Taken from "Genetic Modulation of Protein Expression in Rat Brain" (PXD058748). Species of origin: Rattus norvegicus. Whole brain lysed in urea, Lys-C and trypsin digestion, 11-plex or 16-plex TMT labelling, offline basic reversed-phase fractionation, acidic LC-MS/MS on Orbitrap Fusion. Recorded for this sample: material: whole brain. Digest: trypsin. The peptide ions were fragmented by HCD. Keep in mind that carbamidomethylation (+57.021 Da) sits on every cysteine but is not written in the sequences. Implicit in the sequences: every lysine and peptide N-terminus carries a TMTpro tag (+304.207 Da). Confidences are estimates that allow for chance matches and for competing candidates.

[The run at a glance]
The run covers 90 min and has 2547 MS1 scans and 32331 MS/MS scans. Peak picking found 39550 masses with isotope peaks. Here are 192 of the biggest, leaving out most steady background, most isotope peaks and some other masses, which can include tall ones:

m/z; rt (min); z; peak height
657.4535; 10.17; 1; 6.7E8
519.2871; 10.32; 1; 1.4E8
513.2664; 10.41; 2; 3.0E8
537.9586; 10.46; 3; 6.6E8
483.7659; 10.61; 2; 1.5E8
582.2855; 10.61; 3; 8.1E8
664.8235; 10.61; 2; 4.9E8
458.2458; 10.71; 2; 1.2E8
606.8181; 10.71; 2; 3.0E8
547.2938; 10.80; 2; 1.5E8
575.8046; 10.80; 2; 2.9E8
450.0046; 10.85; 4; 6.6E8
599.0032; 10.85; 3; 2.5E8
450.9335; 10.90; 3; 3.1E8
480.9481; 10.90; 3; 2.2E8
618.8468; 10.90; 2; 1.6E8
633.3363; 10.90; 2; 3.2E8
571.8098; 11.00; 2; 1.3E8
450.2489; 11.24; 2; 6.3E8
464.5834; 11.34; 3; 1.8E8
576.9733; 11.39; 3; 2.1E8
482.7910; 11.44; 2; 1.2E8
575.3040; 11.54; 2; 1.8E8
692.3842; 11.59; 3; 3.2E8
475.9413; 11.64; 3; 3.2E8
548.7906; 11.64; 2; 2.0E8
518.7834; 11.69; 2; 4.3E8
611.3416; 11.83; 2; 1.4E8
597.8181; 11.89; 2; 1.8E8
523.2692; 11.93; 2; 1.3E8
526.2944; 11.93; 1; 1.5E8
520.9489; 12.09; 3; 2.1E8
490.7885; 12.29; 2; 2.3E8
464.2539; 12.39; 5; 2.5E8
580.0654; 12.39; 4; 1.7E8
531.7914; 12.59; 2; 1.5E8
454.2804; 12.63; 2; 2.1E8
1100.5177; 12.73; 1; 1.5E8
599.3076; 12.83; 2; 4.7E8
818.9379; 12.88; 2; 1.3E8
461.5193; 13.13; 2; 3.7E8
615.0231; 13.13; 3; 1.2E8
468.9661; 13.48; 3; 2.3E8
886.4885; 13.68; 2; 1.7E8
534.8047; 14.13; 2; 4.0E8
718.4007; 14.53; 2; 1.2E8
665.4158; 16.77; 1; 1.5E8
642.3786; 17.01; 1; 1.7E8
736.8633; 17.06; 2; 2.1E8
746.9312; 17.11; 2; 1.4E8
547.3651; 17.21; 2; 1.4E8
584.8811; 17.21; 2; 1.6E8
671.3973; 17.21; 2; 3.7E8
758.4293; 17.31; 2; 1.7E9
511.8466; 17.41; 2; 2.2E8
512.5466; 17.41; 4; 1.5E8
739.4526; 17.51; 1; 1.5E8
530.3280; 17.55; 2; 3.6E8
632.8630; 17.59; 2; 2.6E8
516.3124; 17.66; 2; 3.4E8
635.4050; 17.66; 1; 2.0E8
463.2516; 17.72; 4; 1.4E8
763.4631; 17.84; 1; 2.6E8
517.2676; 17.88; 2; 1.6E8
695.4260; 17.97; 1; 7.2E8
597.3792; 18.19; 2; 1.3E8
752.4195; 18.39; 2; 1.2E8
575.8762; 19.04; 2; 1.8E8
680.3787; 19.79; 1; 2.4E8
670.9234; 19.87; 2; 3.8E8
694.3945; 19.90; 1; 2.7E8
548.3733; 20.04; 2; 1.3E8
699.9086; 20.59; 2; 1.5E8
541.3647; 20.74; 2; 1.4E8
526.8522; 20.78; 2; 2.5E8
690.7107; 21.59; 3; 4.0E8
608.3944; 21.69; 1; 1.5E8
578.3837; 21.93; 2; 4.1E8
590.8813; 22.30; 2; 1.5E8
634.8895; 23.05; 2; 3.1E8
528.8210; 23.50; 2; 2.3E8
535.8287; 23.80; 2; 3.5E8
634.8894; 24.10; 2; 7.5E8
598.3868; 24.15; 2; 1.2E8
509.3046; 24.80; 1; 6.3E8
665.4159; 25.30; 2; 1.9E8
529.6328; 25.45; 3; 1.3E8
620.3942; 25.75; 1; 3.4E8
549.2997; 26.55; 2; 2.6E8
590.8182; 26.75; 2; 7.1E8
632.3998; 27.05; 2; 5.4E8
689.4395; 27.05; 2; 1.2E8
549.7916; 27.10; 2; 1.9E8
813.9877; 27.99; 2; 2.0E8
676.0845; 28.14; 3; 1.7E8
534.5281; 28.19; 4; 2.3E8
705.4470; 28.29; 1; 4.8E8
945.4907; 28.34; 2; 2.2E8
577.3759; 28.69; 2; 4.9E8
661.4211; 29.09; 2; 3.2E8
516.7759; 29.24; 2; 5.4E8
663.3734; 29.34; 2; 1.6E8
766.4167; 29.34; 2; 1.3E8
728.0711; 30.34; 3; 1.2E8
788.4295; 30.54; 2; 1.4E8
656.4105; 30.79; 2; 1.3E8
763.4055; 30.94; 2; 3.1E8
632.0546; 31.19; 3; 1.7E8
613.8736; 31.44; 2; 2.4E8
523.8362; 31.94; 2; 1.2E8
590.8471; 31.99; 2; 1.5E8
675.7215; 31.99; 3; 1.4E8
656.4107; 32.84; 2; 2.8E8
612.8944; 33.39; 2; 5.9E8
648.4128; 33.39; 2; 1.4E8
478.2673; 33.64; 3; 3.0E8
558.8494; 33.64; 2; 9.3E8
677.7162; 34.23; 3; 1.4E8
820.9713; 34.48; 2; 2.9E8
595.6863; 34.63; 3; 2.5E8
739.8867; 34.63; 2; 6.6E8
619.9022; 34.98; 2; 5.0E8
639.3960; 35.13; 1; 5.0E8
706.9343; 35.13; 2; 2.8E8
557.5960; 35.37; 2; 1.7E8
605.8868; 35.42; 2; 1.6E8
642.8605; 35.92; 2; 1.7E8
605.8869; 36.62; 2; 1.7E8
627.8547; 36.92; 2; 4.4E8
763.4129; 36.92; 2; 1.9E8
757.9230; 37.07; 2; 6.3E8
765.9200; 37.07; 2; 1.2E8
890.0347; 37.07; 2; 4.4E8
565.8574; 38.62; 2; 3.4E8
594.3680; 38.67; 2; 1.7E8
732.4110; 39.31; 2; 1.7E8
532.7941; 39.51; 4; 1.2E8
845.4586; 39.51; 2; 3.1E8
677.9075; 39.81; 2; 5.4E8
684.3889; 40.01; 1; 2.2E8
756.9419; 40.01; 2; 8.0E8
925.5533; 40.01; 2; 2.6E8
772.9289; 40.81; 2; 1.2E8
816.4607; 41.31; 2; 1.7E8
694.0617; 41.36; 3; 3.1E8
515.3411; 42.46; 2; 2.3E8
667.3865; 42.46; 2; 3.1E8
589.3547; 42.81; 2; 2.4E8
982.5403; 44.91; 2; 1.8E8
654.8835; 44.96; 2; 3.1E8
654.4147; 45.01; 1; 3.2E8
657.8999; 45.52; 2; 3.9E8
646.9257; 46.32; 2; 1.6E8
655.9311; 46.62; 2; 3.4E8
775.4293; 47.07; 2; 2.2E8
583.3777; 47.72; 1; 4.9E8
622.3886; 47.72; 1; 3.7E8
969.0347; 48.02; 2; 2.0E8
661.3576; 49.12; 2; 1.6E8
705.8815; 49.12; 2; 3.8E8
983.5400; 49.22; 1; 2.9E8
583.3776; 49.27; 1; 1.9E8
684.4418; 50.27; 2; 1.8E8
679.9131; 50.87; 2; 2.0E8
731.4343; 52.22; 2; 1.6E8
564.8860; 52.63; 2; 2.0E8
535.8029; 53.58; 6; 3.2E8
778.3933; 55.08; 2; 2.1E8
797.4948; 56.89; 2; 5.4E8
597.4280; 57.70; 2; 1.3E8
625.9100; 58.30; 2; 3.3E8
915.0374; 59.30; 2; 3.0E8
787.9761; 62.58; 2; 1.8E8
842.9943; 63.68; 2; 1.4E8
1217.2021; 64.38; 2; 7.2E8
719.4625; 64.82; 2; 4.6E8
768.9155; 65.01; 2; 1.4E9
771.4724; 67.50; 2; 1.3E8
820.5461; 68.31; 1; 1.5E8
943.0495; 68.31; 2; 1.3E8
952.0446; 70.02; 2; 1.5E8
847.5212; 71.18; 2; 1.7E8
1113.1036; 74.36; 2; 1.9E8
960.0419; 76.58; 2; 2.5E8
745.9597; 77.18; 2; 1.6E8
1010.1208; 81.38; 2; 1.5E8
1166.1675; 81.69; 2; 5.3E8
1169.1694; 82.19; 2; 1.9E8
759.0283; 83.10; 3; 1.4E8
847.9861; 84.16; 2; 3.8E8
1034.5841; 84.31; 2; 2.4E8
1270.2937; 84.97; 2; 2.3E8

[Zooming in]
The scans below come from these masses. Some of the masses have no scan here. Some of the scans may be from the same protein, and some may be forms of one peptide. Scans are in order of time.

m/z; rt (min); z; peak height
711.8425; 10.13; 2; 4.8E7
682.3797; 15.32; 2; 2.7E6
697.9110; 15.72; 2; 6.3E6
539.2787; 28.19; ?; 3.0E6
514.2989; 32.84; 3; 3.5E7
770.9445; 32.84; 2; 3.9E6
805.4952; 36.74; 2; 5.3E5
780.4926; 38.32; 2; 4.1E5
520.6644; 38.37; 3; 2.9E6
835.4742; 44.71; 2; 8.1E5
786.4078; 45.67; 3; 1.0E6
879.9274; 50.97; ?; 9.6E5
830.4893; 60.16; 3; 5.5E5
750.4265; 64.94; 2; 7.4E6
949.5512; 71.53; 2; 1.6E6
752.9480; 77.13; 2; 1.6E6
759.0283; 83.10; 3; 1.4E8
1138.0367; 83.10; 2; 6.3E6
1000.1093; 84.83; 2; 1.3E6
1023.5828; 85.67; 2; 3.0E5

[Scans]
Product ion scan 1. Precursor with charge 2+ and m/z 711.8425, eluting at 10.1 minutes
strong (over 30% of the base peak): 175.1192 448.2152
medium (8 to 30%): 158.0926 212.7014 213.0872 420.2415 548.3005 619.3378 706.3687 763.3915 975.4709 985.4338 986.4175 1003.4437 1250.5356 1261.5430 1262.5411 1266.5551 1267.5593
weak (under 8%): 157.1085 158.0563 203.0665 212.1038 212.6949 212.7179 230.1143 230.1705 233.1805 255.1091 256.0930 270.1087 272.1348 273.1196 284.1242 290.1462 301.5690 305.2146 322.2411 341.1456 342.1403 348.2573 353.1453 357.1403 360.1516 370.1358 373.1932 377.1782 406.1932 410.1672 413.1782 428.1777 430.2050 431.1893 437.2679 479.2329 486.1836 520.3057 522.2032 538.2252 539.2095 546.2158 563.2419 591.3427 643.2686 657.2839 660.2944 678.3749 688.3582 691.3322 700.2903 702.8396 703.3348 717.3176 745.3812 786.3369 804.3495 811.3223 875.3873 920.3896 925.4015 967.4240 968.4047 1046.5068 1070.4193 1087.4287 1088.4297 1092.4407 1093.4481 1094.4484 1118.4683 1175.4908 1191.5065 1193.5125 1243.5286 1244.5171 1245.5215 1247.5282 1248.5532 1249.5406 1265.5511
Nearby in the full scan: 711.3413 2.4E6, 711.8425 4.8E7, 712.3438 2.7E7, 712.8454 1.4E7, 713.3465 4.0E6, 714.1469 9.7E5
Candidates: {"DQASGPDASDR": "almost certain, 99%"}
Source protein: Protein phosphatase 1, regulatory subunit 3F (Ppp1r3f, A0A8I6AHW4)
Matched peaks:
ion	m/z
y4	448.2152
y1	175.1192
b1	420.2415
y10	1003.4437
y10-NH3	986.4175
b2	548.3005
b7	975.4709
b3	619.3378
int. PD	213.0872
y1-NH3	158.0926
y10-H2O	985.4338
b5	763.3915
b4	706.3687
y8	804.3495
int. GPD	270.1087
y7	717.3176
y9	875.3873
y2-NH3	273.1196
y4-H2O	430.2050
a3	591.3427
y4-NH3	431.1893
y3	377.1782
a2	520.3057
y2	290.1462
y6	660.2944
int. PDA	284.1242
whole tag	305.2146
b4-H2O	688.3582
int. PDASD	486.1836
y7-NH3	700.2903
y8-H2O	786.3369
a4	678.3749
b5-H2O	745.3812
int. SGPD	357.1403
y1-H2O	157.1085
y5-NH3	546.2158
y3-NH3	360.1516
int. SD	203.0665
parent-NH3^2	703.3348
int. GPDA	341.1456
y6-NH3	643.2686
parent-H2O^2	702.8396
y5	563.2419
b8	1046.5068
y2-H2O	272.1348

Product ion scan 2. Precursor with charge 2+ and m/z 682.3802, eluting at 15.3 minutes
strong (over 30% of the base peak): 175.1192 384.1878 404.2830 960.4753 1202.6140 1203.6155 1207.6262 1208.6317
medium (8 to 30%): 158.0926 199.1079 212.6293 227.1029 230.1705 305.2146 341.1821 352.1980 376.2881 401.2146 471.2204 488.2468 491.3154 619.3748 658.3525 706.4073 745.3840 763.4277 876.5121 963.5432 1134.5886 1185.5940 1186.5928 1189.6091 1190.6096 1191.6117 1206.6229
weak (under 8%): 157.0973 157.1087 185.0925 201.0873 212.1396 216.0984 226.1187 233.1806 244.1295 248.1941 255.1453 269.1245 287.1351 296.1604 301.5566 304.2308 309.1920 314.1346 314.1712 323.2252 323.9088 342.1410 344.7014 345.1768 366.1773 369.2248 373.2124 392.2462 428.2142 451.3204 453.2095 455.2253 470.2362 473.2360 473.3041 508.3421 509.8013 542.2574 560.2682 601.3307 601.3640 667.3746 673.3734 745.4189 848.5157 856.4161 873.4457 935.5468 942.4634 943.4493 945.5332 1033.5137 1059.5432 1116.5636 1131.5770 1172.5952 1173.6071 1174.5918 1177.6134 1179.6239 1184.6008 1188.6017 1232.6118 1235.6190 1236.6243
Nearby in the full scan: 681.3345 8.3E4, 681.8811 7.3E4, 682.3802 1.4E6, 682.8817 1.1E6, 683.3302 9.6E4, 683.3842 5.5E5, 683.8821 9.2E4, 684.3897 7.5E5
Candidates: {"VSQSGLSPER": "almost certain, 99%"}
Source protein: Probable proton-coupled zinc antiporter SLC30A3 (Slc30a3, Q6QIX3)
Matched peaks:
ion	m/z
y1	175.1192
y3-NH3	384.1878
b1	404.2830
y9	960.4753
a1	376.2881
whole tag	305.2146
b5	763.4277
y3	401.2146
y7	745.3840
b2	491.3154
b6	876.5121
b7	963.5432
y4	488.2468
y1-NH3	158.0926
y6	658.3525
b3	619.3748
y4-NH3	471.2204
b4	706.4073
a6	848.5157
y8	873.4457
b7-H2O	945.5332
int. SPE	314.1346
b3-H2O	601.3640
y1-H2O	157.1087
y2-NH3	287.1351
y4-H2O	470.2362
b5-H2O	745.4189
parent-H2O^2	673.3734
y9-H2O	942.4634
b2-H2O	473.3041
int. SGLS	345.1768
y9-NH3	943.4493
y8-NH3	856.4161
y5	601.3307
a7	935.5468

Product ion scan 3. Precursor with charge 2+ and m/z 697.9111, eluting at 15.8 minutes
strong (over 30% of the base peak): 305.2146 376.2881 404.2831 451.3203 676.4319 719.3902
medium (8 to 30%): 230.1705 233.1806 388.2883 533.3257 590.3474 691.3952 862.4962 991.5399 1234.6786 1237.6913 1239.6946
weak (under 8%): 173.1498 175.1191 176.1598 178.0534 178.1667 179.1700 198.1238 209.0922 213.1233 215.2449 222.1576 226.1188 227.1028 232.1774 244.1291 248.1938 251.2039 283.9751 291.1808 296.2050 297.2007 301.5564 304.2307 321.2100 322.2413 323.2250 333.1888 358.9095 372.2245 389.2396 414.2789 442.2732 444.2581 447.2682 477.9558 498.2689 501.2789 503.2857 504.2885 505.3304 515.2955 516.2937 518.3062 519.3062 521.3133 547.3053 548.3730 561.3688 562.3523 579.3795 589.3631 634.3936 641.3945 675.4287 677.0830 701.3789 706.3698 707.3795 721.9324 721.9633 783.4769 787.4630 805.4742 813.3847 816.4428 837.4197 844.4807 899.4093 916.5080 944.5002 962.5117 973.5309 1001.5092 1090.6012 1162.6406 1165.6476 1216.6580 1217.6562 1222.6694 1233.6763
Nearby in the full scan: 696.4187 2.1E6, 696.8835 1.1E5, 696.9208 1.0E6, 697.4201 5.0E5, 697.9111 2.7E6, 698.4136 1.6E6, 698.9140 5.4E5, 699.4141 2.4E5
Candidates: {"VEGEPQK": "almost certain, 99%"}
Source protein: SH3 and multiple ankyrin repeat domains protein 1 (Shank1, Q9WV48)
Matched peaks:
ion	m/z
y3	676.4319
b4	719.3902
b1	404.2831
y1	451.3203
a1	376.2881
whole tag	305.2146
b2	533.3257
a4	691.3952
b3	590.3474
y5	862.4962
y6	991.5399
y2	579.3795
int. PQ	226.1188
b6	944.5002
y6-H2O	973.5309
a2	505.3304
a3	562.3523
y4	805.4742
y4-H2O	787.4630
b5	816.4428
y2-H2O	561.3688
int. PQ-CO	198.1238
b4-H2O	701.3789
a6	916.5080
int. EP-H2O	209.0922
y5-H2O	844.4807
int. EP	227.1028

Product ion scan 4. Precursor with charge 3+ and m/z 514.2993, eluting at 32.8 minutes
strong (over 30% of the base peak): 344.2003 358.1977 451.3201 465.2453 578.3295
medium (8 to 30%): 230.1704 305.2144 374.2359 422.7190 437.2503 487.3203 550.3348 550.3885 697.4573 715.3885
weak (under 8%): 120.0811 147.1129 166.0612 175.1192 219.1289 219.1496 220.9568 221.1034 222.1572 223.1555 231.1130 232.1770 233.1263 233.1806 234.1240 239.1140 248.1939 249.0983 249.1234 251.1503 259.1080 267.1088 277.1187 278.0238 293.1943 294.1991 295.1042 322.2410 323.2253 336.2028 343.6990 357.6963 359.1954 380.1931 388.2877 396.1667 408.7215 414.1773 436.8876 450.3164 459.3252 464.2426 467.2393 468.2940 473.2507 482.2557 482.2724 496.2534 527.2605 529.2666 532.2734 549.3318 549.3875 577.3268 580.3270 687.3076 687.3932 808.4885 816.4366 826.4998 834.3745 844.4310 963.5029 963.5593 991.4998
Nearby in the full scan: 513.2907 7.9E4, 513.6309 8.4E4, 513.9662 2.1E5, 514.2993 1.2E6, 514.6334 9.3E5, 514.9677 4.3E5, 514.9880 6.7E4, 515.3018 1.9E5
Candidates: {"CLHEFVK": "almost certain, 99%"}
Source protein: Endophilin-B2 (Sh3glb2, Q5PPJ9)
Matched peaks:
ion	m/z
b1	465.2453
b2	578.3295
y1	451.3201
b3^2	358.1977
b4^2	422.7190
a2	550.3348
y2	550.3885
y3	697.4573
a1	437.2503
whole tag	305.2144
b3	715.3885
F immonium	120.0811
int. HE	267.1088
y4	826.4998
int. HE-H2O	249.0983
b5^2	496.2534
a3	687.3932
int. EF-CO	249.1234
int. HEF-H2O	396.1667
int. LH	251.1503
b4	844.4310
int. LH-CO	223.1555
int. HE-CO	239.1140
y4-H2O	808.4885
int. LHE	380.1931
b5	991.4998
int. EF	277.1187
int. HEF	414.1773
a4	816.4366
y5	963.5593
int. LHEF	527.2605
a5	963.5029
int. EF-H2O	259.1080

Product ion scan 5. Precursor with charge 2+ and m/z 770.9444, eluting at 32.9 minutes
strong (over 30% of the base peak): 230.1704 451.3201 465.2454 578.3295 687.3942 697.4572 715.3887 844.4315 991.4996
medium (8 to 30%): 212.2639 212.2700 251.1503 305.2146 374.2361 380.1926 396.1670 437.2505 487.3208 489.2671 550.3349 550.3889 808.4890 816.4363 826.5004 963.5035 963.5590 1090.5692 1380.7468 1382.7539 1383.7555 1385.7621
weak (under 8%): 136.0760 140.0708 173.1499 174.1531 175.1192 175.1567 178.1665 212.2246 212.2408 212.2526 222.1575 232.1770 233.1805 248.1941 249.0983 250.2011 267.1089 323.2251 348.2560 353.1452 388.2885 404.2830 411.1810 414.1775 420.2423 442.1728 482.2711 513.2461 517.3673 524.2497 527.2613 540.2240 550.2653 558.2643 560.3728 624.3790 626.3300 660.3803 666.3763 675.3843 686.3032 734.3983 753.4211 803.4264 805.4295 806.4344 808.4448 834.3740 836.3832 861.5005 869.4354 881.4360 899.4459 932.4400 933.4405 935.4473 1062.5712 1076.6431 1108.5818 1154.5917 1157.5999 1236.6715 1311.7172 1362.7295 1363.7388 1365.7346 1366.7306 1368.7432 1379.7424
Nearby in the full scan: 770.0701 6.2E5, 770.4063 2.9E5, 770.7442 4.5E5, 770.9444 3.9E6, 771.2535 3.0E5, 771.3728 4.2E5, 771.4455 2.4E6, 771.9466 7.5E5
Same neutral mass as scan 4, at another charge and at about the same time. Recurring here: scan 4's b3, b4, b5, y1, y2, y3, y4 and y5.
Candidates: {"CLHEFVK": "almost certain, 99%"}
Source protein: Endophilin-B2 (Sh3glb2, Q5PPJ9)
Matched peaks:
ion	m/z
b1	465.2454
y1	451.3201
b4	844.4315
b3	715.3887
b2	578.3295
b5	991.4996
y3	697.4572
a3	687.3942
a1	437.2505
whole tag	305.2146
a2	550.3349
y4	826.5004
y2	550.3889
a5	963.5035
b6	1090.5692
a4	816.4363
y5	963.5590
int. LHE	380.1926
int. HEF-H2O	396.1670
int. LH	251.1503
y4-H2O	808.4890
int. HE	267.1089
a6	1062.5712
int. HE-H2O	249.0983
int. HEFV	513.2461
y6	1076.6431
int. HEF	414.1775
int. LHEF	527.2613

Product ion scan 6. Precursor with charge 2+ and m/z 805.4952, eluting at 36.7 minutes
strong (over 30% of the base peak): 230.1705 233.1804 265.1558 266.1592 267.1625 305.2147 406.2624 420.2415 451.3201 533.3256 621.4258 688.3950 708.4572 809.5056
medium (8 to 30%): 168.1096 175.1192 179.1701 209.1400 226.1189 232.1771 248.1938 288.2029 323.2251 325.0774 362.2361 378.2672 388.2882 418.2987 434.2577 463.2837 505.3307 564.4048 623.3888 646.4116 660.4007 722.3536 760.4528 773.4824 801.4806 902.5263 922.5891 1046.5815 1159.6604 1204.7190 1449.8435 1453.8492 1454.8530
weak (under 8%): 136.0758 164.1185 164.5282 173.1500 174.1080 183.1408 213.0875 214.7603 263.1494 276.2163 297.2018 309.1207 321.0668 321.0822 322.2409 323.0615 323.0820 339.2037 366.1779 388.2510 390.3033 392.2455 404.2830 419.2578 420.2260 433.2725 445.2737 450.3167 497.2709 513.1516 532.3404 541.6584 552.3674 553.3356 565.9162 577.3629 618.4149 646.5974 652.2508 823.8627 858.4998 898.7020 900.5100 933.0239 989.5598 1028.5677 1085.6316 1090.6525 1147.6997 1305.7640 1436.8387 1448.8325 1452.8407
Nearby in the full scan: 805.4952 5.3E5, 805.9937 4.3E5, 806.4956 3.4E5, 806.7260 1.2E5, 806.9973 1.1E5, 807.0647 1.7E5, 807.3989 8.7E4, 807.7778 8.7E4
Candidates: {"TGPQLTSGIK": "almost certain, 99%"}
Source protein: DENN domain containing 6A (Dennd6a, D4A544)
Matched peaks:
ion	m/z
y1	451.3201
b1	406.2624
whole tag	305.2147
b4	688.3950
y5	809.5056
y4	708.4572
y3	621.4258
b2	463.2837
b5	801.4806
b8	1046.5815
y2	564.4048
y6	922.5891
a4	660.4007
a5	773.4824
y9	1204.7190
a1	378.2672
b6	902.5263
b9	1159.6604
b7	989.5598
b8-H2O	1028.5677
b2-H2O	445.2737
y8	1147.6997
int. PQL	339.2037
a3	532.3404

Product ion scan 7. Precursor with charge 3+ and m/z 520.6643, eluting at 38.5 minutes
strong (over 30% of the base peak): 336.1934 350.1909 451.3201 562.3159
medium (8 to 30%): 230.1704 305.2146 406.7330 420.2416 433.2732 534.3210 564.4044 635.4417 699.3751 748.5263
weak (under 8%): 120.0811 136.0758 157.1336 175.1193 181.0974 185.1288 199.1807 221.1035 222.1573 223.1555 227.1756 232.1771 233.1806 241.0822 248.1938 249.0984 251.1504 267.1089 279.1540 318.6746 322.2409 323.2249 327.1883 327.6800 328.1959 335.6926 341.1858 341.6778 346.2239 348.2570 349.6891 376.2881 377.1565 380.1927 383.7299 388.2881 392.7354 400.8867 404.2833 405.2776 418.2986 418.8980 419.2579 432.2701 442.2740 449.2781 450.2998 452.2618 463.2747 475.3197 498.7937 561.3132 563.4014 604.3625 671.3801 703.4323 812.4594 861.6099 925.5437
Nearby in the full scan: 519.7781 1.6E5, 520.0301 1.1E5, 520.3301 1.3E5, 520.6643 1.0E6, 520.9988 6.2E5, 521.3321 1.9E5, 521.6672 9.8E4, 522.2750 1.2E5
Candidates: {"QEHLLALK": "almost certain, 99%"}
Source protein: Trafficking protein particle complex subunit 13 (Trappc13, Q5M887)
Matched peaks:
ion	m/z
b3^2	350.1909
b2	562.3159
y1	451.3201
b1	433.2732
b3	699.3751
y3	635.4417
y2	564.4044
b4^2	406.7330
a2	534.3210
y4	748.5263
whole tag	305.2146
a3	671.3801
b5^2	463.2747
int. LL	227.1756
int. LL-CO	199.1807
a1	405.2776
b3-H2O^2	341.1858
int. EH-H2O	249.0984
int. EH	267.1089
int. LA-CO	157.1336
b4	812.4594
int. HL	251.1504
b5	925.5437
b3-NH3^2	341.6778
int. HL-CO	223.1555
y5	861.6099
b6^2	498.7937
int. EHL	380.1927
int. LA	185.1288

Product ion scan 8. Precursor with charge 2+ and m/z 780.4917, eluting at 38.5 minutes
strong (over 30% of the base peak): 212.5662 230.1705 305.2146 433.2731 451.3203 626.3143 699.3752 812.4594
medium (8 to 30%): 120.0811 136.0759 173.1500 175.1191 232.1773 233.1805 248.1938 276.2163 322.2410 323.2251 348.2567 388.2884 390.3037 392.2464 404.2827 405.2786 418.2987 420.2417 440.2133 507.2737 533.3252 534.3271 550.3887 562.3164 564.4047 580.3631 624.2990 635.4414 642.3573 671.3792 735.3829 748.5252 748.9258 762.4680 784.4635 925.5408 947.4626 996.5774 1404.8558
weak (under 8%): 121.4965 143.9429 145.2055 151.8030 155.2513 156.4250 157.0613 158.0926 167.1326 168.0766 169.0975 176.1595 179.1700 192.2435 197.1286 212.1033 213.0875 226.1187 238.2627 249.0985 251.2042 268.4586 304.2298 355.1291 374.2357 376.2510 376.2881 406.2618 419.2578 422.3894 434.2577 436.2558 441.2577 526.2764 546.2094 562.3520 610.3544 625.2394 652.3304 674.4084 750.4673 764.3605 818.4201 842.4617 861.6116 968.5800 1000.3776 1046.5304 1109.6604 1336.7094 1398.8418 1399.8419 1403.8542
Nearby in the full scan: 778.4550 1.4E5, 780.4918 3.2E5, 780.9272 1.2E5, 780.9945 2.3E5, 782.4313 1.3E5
The same neutral mass as scan 7, in a different charge state and at about the same time. Recurring here: that scan's b3, b4, b5, y1, y2, y3, y4 and y5.
Candidates: {"QEHLLALK": "almost certain, 99%"}
Source protein: Trafficking protein particle complex subunit 13 (Trappc13, Q5M887)
Matched peaks:
ion	m/z
y1	451.3203
whole tag	305.2146
b3	699.3752
b4	812.4594
b1	433.2731
b2	562.3164
b5	925.5408
y3	635.4414
b6	996.5774
y4	748.5252
y2	564.4047
a1	405.2786
a3	671.3792
a4	784.4635
y5	861.6116
b7	1109.6604
a6	968.5800

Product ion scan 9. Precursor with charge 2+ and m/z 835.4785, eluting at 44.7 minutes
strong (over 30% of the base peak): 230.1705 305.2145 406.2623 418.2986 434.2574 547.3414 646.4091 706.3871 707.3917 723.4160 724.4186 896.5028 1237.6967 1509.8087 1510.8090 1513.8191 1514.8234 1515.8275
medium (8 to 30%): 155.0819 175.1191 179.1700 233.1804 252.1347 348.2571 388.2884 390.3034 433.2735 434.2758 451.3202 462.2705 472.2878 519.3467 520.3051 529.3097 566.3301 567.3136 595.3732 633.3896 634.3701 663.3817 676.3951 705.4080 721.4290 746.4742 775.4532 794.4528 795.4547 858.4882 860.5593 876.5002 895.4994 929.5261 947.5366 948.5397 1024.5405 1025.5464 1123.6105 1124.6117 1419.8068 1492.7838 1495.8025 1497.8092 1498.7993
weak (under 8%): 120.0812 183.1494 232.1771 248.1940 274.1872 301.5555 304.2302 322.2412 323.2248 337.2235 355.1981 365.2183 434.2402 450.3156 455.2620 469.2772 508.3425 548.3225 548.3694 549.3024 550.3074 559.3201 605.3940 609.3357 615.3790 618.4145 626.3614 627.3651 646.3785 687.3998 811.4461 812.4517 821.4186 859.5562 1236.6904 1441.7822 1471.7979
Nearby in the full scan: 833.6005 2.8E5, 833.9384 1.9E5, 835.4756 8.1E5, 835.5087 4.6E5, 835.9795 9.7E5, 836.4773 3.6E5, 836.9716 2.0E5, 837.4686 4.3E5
Candidates: {"ELVETAPPGPLSR": "almost certain, 99%"}
Source protein: Ankyrin repeat domain 34B (Ankrd34b, D3ZKP1)
Matched peaks:
ion	m/z
b1	434.2574
b2	547.3414
y7	723.4160
whole tag	305.2145
y7-NH3	706.3871
a1	406.2623
b3	646.4091
y1	175.1191
y9	895.4994
b4	775.4532
y8	794.4528
y7-H2O	705.4080
b6 isotope	948.5397
int. PPGPL	462.2705
b6	947.5366
b5	876.5002
b5-H2O	858.4882
a2	519.3467
int. PPG	252.1347
b6-H2O	929.5261
y5	529.3097
y4	472.2878
y10	1024.5405
y11	1123.6105
y6-NH3	609.3357
y12	1236.6904
int. PPGPLS	549.3024
y6	626.3614
a3	618.4145
int. PGPL	365.2183
int. GPLS	355.1981
y4-NH3	455.2620

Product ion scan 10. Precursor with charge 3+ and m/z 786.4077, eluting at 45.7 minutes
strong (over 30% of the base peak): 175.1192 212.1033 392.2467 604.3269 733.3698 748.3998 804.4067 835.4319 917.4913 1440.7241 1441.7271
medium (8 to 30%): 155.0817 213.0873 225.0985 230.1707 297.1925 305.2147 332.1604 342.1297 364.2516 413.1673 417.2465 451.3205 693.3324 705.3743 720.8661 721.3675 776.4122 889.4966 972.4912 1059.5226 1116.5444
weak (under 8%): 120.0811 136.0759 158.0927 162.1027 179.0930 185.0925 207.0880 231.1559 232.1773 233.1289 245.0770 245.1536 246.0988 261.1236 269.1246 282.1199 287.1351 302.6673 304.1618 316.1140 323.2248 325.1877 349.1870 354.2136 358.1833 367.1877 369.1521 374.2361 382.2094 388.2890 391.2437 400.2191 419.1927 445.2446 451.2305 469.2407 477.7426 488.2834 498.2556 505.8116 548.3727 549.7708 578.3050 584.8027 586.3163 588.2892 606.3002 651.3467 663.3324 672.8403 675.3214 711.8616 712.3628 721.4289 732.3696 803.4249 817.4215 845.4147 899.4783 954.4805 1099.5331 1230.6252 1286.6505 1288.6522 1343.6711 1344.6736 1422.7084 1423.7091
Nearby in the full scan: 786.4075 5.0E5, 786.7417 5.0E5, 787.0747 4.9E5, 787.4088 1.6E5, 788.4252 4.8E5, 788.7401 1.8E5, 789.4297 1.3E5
Candidates: {"SPDEALPGGLGSHSPYALER": "almost certain, 99%"}
Source protein: Proline-rich coiled-coil 2B (Prrc2b, D3ZZ51)
Matched peaks:
ion	m/z
b5	804.4067
b1	392.2467
b4	733.3698
b3	604.3269
y6	748.3998
y7	835.4319
y14 isotope	1441.7271
b6	917.4913
int. PGG	212.1033
y1	175.1192
y14	1440.7241
y10	1116.5444
int. PG	155.0817
y8	972.4912
a5	776.4122
int. PD	213.0873
int. SH	225.0985
whole tag	305.2147
y14^2 isotope	721.3675
a6	889.4966
int. PDE	342.1297
y14^2	720.8661
a1	364.2516
a4	705.3743
int. PDEA	413.1673
int. PYA	332.1604
y9	1059.5226
y3	417.2465
y4	488.2834
y13 isotope	1344.6736
y2	304.1618
y13	1343.6711
int. PY	261.1236
int. LPGG	325.1877
int. PGGLG	382.2094
y1-NH3	158.0927
y12	1286.6505
y14-NH3	1423.7091
int. PY-CO	233.1289
y14-H2O	1422.7084
Y immonium	136.0759
y8-H2O^2	477.7426
int. PYAL	445.2446
int. GSHS	369.1521
y14-H2O^2	711.8616
y2-NH3	287.1351
y10-H2O^2	549.7708
y5	651.3467
int. SH-H2O	207.0880
int. DEA	316.1140
b6-H2O	899.4783
int. SPYA	419.1927
int. GSH	282.1199
int. SP	185.0925
y3-NH3	400.2191
b3-H2O	586.3163
int. PGGLGS	469.2407
y13-H2O^2	663.3324
y7-H2O	817.4215
int. DE	245.0770
y8-H2O	954.4805

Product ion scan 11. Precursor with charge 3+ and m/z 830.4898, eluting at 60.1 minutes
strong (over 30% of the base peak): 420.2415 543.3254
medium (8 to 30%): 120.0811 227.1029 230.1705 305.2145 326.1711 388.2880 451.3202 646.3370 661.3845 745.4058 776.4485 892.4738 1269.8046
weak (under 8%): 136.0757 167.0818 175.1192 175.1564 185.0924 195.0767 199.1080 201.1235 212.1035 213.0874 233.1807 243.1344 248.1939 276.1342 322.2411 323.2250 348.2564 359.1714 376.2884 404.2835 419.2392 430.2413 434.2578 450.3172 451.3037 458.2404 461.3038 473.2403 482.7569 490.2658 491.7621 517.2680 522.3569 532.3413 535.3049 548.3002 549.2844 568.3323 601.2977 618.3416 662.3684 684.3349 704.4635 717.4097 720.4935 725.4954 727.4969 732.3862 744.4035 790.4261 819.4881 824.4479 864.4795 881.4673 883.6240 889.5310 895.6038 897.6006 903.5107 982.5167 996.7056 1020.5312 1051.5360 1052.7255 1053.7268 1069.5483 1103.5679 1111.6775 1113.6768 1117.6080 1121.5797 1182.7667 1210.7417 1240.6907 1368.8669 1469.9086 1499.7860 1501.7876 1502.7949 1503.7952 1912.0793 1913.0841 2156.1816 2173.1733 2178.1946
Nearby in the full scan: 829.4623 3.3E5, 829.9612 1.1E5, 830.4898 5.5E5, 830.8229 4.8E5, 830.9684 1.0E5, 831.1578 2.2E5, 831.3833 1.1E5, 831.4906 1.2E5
Candidates: {"DPEVFQTVSEGLKK": "almost certain, 99%"}
Source protein: EH domain-containing protein 3 (Ehd3, Q8R491)
Matched peaks:
ion	m/z
b1	420.2415
y1	451.3202
b4	745.4058
b3	646.3370
whole tag	305.2145
int. PE	227.1029
F immonium	120.0811
int. PEV	326.1711
b5	892.4738
y6	1269.8046
y4	1053.7268
int. FQ	276.1342
y2	883.6240
a4	717.4097
int. PE-CO	199.1080
b6	1020.5312
a3	618.3416
y5	1182.7667
y7	1368.8669
b7-H2O	1103.5679
a5	864.4795
int. PEVF	473.2403
int. PEVFQ	601.2977
b7	1121.5797
y3	996.7056
y8	1469.9086
int. TV	201.1235

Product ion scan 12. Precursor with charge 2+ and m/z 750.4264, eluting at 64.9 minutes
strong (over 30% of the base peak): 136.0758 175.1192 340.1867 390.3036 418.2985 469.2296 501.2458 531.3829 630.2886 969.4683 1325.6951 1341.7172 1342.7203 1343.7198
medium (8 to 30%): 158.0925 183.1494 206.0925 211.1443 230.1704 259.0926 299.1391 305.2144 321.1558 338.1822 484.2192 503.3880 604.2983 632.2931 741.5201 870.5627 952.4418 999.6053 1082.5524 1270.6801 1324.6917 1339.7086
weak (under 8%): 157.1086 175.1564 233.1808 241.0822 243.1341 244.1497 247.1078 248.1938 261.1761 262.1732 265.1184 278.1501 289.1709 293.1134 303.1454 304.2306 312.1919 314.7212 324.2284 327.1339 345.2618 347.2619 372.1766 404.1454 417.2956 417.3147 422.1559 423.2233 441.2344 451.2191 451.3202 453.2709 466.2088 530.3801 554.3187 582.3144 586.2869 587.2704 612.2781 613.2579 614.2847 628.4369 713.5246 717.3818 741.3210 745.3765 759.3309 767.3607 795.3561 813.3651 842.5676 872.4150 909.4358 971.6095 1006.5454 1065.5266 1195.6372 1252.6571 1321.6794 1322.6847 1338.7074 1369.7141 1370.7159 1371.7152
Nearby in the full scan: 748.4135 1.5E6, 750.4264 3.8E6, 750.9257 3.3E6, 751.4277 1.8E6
Candidates: {"LLPLEEYYR": "almost certain, 99%"}
Source protein: EH domain-containing protein 3 (Ehd3, Q8R491)
Matched peaks:
ion	m/z
b1	418.2985
b2	531.3829
y1	175.1192
Y immonium	136.0758
y4	630.2886
y3	501.2458
y7	969.4683
a1	390.3036
int. PLEE	469.2296
int. PLE	340.1867
whole tag	305.2144
y2-NH3	321.1558
y8	1082.5524
int. LP	211.1443
int. LP-CO	183.1494
int. PLEEY	632.2931
y1-NH3	158.0925
b4	741.5201
y7-NH3	952.4418
int. YY-CO	299.1391
b6	999.6053
y2	338.1822
int. EE	259.0926
y3-NH3	484.2192
b5	870.5627
a2	503.3880
int. EEY	422.1559
y5	759.3309
int. PLEEYY	795.3561
int. EEY-H2O	404.1454
int. LPLE	453.2709
int. YY	327.1339
y4-H2O	612.2781
y8-NH3	1065.5266
int. LE	243.1341
int. LEE	372.1766
int. EY	293.1134
int. EE-H2O	241.0822
a4	713.5246
y1-H2O	157.1086
int. EY-CO	265.1184
y6	872.4150
b3	628.4369
int. LPL	324.2284
y5-H2O	741.3210
a5	842.5676
a6	971.6095
y4-NH3	613.2579

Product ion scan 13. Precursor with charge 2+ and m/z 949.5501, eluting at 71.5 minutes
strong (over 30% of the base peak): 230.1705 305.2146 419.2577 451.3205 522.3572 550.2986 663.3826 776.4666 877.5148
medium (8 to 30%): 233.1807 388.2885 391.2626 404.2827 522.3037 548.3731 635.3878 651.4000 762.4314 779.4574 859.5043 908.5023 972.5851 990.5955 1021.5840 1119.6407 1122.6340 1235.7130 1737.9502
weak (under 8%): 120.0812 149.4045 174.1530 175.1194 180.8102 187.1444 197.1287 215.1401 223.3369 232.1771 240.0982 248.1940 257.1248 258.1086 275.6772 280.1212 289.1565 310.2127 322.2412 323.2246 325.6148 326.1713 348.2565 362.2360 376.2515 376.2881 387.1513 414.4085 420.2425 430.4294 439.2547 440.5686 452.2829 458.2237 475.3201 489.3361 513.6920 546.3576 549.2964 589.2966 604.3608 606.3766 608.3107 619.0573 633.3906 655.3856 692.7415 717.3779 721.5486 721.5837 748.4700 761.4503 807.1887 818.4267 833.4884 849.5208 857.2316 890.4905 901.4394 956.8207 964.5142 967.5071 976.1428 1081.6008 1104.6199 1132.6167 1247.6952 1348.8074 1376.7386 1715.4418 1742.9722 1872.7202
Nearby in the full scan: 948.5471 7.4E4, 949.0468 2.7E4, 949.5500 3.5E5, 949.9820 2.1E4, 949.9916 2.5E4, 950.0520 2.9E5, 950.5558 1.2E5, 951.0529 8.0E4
Candidates: {"NMLLTLEQEAK": "almost certain, 99%"}
Source protein: Large ribosomal subunit protein uL29m (Mrpl47, F7EW23)
Matched peaks:
ion	m/z
b2	550.2986
b1	419.2577
b3	663.3826
y1	451.3205
b4	776.4666
y2	522.3572
b5	877.5148
whole tag	305.2146
a3	635.3878
a2	522.3037
b5-H2O	859.5043
y3	651.4000
y5	908.5023
y4-NH3	762.4314
y7	1122.6340
y4	779.4574
b7	1119.6407
a1	391.2626
b6-H2O	972.5851
y6	1021.5840
y8	1235.7130
b6	990.5955
b9	1376.7386
a4	748.4700
b8	1247.6952
y5-H2O	890.4905
int. EQ-H2O	240.0982
int. EQ	258.1086
y3-H2O	633.3906
y4-H2O	761.4503
a5	849.5208
y9	1348.8074
int. LT-H2O	197.1287
int. EQE	387.1513
int. LT-CO	187.1444
int. LT	215.1401
y7-H2O	1104.6199

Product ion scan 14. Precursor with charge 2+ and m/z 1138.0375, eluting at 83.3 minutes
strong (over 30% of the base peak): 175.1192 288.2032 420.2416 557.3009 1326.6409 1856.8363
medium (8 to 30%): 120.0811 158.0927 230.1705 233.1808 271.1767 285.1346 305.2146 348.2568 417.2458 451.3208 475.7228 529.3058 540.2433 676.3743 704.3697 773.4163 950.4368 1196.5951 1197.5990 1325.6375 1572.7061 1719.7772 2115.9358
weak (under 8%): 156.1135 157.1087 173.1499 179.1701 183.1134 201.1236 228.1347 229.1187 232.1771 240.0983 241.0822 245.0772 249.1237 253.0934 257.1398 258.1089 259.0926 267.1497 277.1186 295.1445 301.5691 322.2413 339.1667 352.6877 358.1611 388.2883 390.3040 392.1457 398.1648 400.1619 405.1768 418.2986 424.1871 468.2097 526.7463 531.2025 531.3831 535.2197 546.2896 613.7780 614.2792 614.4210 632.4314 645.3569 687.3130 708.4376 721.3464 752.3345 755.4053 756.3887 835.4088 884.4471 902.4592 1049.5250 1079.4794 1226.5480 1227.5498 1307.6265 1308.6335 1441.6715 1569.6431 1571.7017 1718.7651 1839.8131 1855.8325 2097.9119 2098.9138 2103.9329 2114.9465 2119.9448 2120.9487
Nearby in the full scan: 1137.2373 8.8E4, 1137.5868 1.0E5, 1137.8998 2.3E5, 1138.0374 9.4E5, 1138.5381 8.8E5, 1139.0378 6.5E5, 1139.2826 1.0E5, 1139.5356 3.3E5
Candidates: {"DHFMDEFFEQVEEIR": "almost certain, 99%"}
Source protein: Syntaxin-1B (Stx1b, P61265)
Matched peaks:
ion	m/z
b1	420.2416
b2	557.3009
y2	288.2032
y10 isotope	1326.6409
y1	175.1192
y10	1325.6375
b3	704.3697
b5	950.4368
F immonium	120.0811
a2	529.3058
y6	773.4163
y3	417.2458
y9 isotope	1197.5990
a3	676.3743
y2-NH3	271.1767
whole tag	305.2146
y1-NH3	158.0927
y9	1196.5951
int. HF	285.1346
b6	1079.4794
int. EE	259.0926
y6-H2O	755.4053
int. FEQ	405.1768
y5	645.3569
int. EF	277.1186
y14	1855.8325
y7	902.4592
b4	835.4088
int. HF-CO	257.1398
y8	1049.5250
int. EE-H2O	241.0822
int. EQ-H2O	240.0983
int. EF-CO	249.1237
int. FF-CO	267.1497
y6-NH3	756.3887
int. HFMD	531.2025
y10-H2O	1307.6265
b7^2	613.7780
int. VE	229.1187
int. DE	245.0772
int. EQ	258.1089
b7	1226.5480
y4	546.2896
int. VEE	358.1611
int. EFF	424.1871
y1-H2O	157.1087
int. FF	295.1445
int. DEF	392.1457
y12	1571.7017
b8^2	687.3130
y13	1718.7651
y7-H2O	884.4471
int. QV	228.1347
int. VE-CO	201.1236

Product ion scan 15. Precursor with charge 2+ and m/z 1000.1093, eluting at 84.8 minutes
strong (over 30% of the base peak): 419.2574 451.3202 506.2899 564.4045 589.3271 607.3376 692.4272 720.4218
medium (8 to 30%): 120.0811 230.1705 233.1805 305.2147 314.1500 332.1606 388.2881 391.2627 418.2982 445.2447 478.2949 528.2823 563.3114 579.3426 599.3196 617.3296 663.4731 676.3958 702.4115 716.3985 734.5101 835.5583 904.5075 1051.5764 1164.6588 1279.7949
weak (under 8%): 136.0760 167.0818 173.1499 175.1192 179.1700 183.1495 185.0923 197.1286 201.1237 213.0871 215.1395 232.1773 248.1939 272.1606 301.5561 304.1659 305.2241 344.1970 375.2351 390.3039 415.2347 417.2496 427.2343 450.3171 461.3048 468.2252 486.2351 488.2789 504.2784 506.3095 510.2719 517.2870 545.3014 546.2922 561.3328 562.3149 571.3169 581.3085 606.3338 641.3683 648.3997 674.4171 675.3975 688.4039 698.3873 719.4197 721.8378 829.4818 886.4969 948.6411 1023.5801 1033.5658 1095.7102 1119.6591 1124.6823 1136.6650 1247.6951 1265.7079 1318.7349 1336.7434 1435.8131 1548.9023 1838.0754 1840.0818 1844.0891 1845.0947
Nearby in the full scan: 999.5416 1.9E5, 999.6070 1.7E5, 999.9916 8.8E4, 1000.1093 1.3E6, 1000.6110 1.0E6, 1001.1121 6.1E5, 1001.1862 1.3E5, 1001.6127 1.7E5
Candidates: {"NSTLPSFLTAVLK": "almost certain, 99%"}
Source protein: Huntingtin (Htt, P51111)
Matched peaks:
ion	m/z
b4	720.4218
b3	607.3376
y1	451.3202
y2	564.4045
b1	419.2574
b3-H2O	589.3271
b2	506.2899
a4	692.4272
y3	663.4731
b4-H2O	702.4115
whole tag	305.2147
a3	579.3426
y4	734.5101
y5	835.5583
y9	1279.7949
F immonium	120.0811
int. PSF-H2O	314.1500
int. PSFLTA	617.3296
b6	904.5075
b7	1051.5764
a1	391.2627
b8	1164.6588
int. PSF	332.1606
int. LPSF	445.2447
a2	478.2949
b7-H2O	1033.5658
b2-H2O	488.2789
y6	948.6411
int. PS	185.0923
b9	1265.7079
b6-H2O	886.4969
b10	1336.7434
int. PS-H2O	167.0818
b10-H2O	1318.7349
int. PSFLT	546.2922
int. TL-H2O	197.1286
b11	1435.8131
a7	1023.5801
y7	1095.7102
b9-H2O	1247.6951
int. TAV	272.1606
a8	1136.6650
int. TL	215.1395
b12	1548.9023

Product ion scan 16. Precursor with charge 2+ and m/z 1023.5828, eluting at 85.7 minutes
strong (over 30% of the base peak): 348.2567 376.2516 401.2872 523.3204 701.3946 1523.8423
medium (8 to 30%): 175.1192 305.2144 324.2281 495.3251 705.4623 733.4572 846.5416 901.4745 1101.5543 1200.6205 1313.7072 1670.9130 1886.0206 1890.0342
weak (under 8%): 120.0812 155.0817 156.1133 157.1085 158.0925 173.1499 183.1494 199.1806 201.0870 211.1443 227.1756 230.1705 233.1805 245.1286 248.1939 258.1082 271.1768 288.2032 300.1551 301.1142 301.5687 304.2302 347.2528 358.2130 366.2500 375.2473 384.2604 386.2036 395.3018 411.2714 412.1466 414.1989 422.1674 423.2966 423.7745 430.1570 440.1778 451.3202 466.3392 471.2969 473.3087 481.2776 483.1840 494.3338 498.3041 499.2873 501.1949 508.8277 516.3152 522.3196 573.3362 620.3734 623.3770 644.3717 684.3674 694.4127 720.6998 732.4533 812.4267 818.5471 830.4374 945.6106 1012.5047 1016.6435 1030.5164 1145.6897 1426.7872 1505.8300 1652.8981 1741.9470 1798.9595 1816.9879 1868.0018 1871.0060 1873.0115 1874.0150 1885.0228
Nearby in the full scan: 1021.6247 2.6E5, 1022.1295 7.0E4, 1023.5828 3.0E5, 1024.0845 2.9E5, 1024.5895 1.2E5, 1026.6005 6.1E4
Candidates: {"AFPLLVAEAEGAGDLLR": "almost certain, 99%"}
Source protein: Transmembrane protein 132E (Tmem132e, A0A096MJF9)
Matched peaks:
ion	m/z
b1	376.2516
y3	401.2872
b2	523.3204
a1	348.2567
y15	1523.8423
y7	701.3946
y9	901.4745
y1	175.1192
whole tag	305.2144
b4	733.4572
a2	495.3251
b5	846.5416
y11	1101.5543
y12	1200.6205
y16	1670.9130
y13	1313.7072
int. PLL	324.2281
a4	705.4623
b6	945.6106
int. PL	211.1443
y10	1030.5164
b3	620.3734
int. PLLV	423.2966
int. PL-CO	183.1494
y4	516.3152
y1-NH3	158.0925
a5	818.5471
int. LL-CO	199.1806
y2	288.2032
y14	1426.7872
b8	1145.6897
y8	830.4374
int. PLLVAE	623.3770
b7	1016.6435
y4-NH3	499.2873
int. AE	201.0870
y2-NH3	271.1768
y3-NH3	384.2604
y7-NH3	684.3674
int. PLLVA	494.3338
y5	573.3362
F immonium	120.0812
y4-H2O	498.3041
int. LL	227.1756
y15-H2O	1505.8300
y6	644.3717
int. FPL	358.2130
int. GAGD	301.1142
y1-H2O	157.1085
y8-H2O	812.4267
y10-H2O	1012.5047
int. FP	245.1286
int. AEG	258.1082
y16-H2O	1652.8981
int. FPLL	471.2969
int. VAE	300.1551

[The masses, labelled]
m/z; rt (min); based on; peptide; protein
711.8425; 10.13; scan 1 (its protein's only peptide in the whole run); DQASGPDASDR; Ppp1r3f (rests on one peptide)
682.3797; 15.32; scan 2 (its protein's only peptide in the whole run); VSQSGLSPER; Slc30a3 (rests on one peptide)
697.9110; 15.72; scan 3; VEGEPQK; Shank1
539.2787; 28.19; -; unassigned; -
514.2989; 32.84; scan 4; CLHEFVK; Sh3glb2
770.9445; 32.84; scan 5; CLHEFVK; Sh3glb2
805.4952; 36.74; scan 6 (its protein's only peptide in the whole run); TGPQLTSGIK; Dennd6a (rests on one peptide)
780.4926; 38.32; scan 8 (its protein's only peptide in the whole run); QEHLLALK; Trappc13 (rests on one peptide)
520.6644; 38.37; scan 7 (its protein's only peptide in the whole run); QEHLLALK; Trappc13 (rests on one peptide)
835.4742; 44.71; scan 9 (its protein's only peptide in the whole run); ELVETAPPGPLSR; Ankrd34b (rests on one peptide)
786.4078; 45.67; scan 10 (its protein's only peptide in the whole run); SPDEALPGGLGSHSPYALER; Prrc2b (rests on one peptide)
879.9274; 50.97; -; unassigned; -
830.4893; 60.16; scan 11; DPEVFQTVSEGLKK; Ehd3
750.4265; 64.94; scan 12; LLPLEEYYR; Ehd3
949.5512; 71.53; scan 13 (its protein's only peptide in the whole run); NMLLTLEQEAK; Mrpl47 (rests on one peptide)
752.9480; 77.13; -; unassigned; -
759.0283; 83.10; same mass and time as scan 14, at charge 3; DHFMDEFFEQVEEIR; Stx1b
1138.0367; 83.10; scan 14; DHFMDEFFEQVEEIR; Stx1b
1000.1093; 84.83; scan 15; NSTLPSFLTAVLK; Htt
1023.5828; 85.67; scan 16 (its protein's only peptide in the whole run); AFPLLVAEAEGAGDLLR; Tmem132e (rests on one peptide)

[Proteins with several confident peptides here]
- Scans 11 and 12: 2 peptides of EH domain-containing protein 3 (Ehd3, Q8R491). These scans cover residues 14-27 and 33-41 of its 535 residues.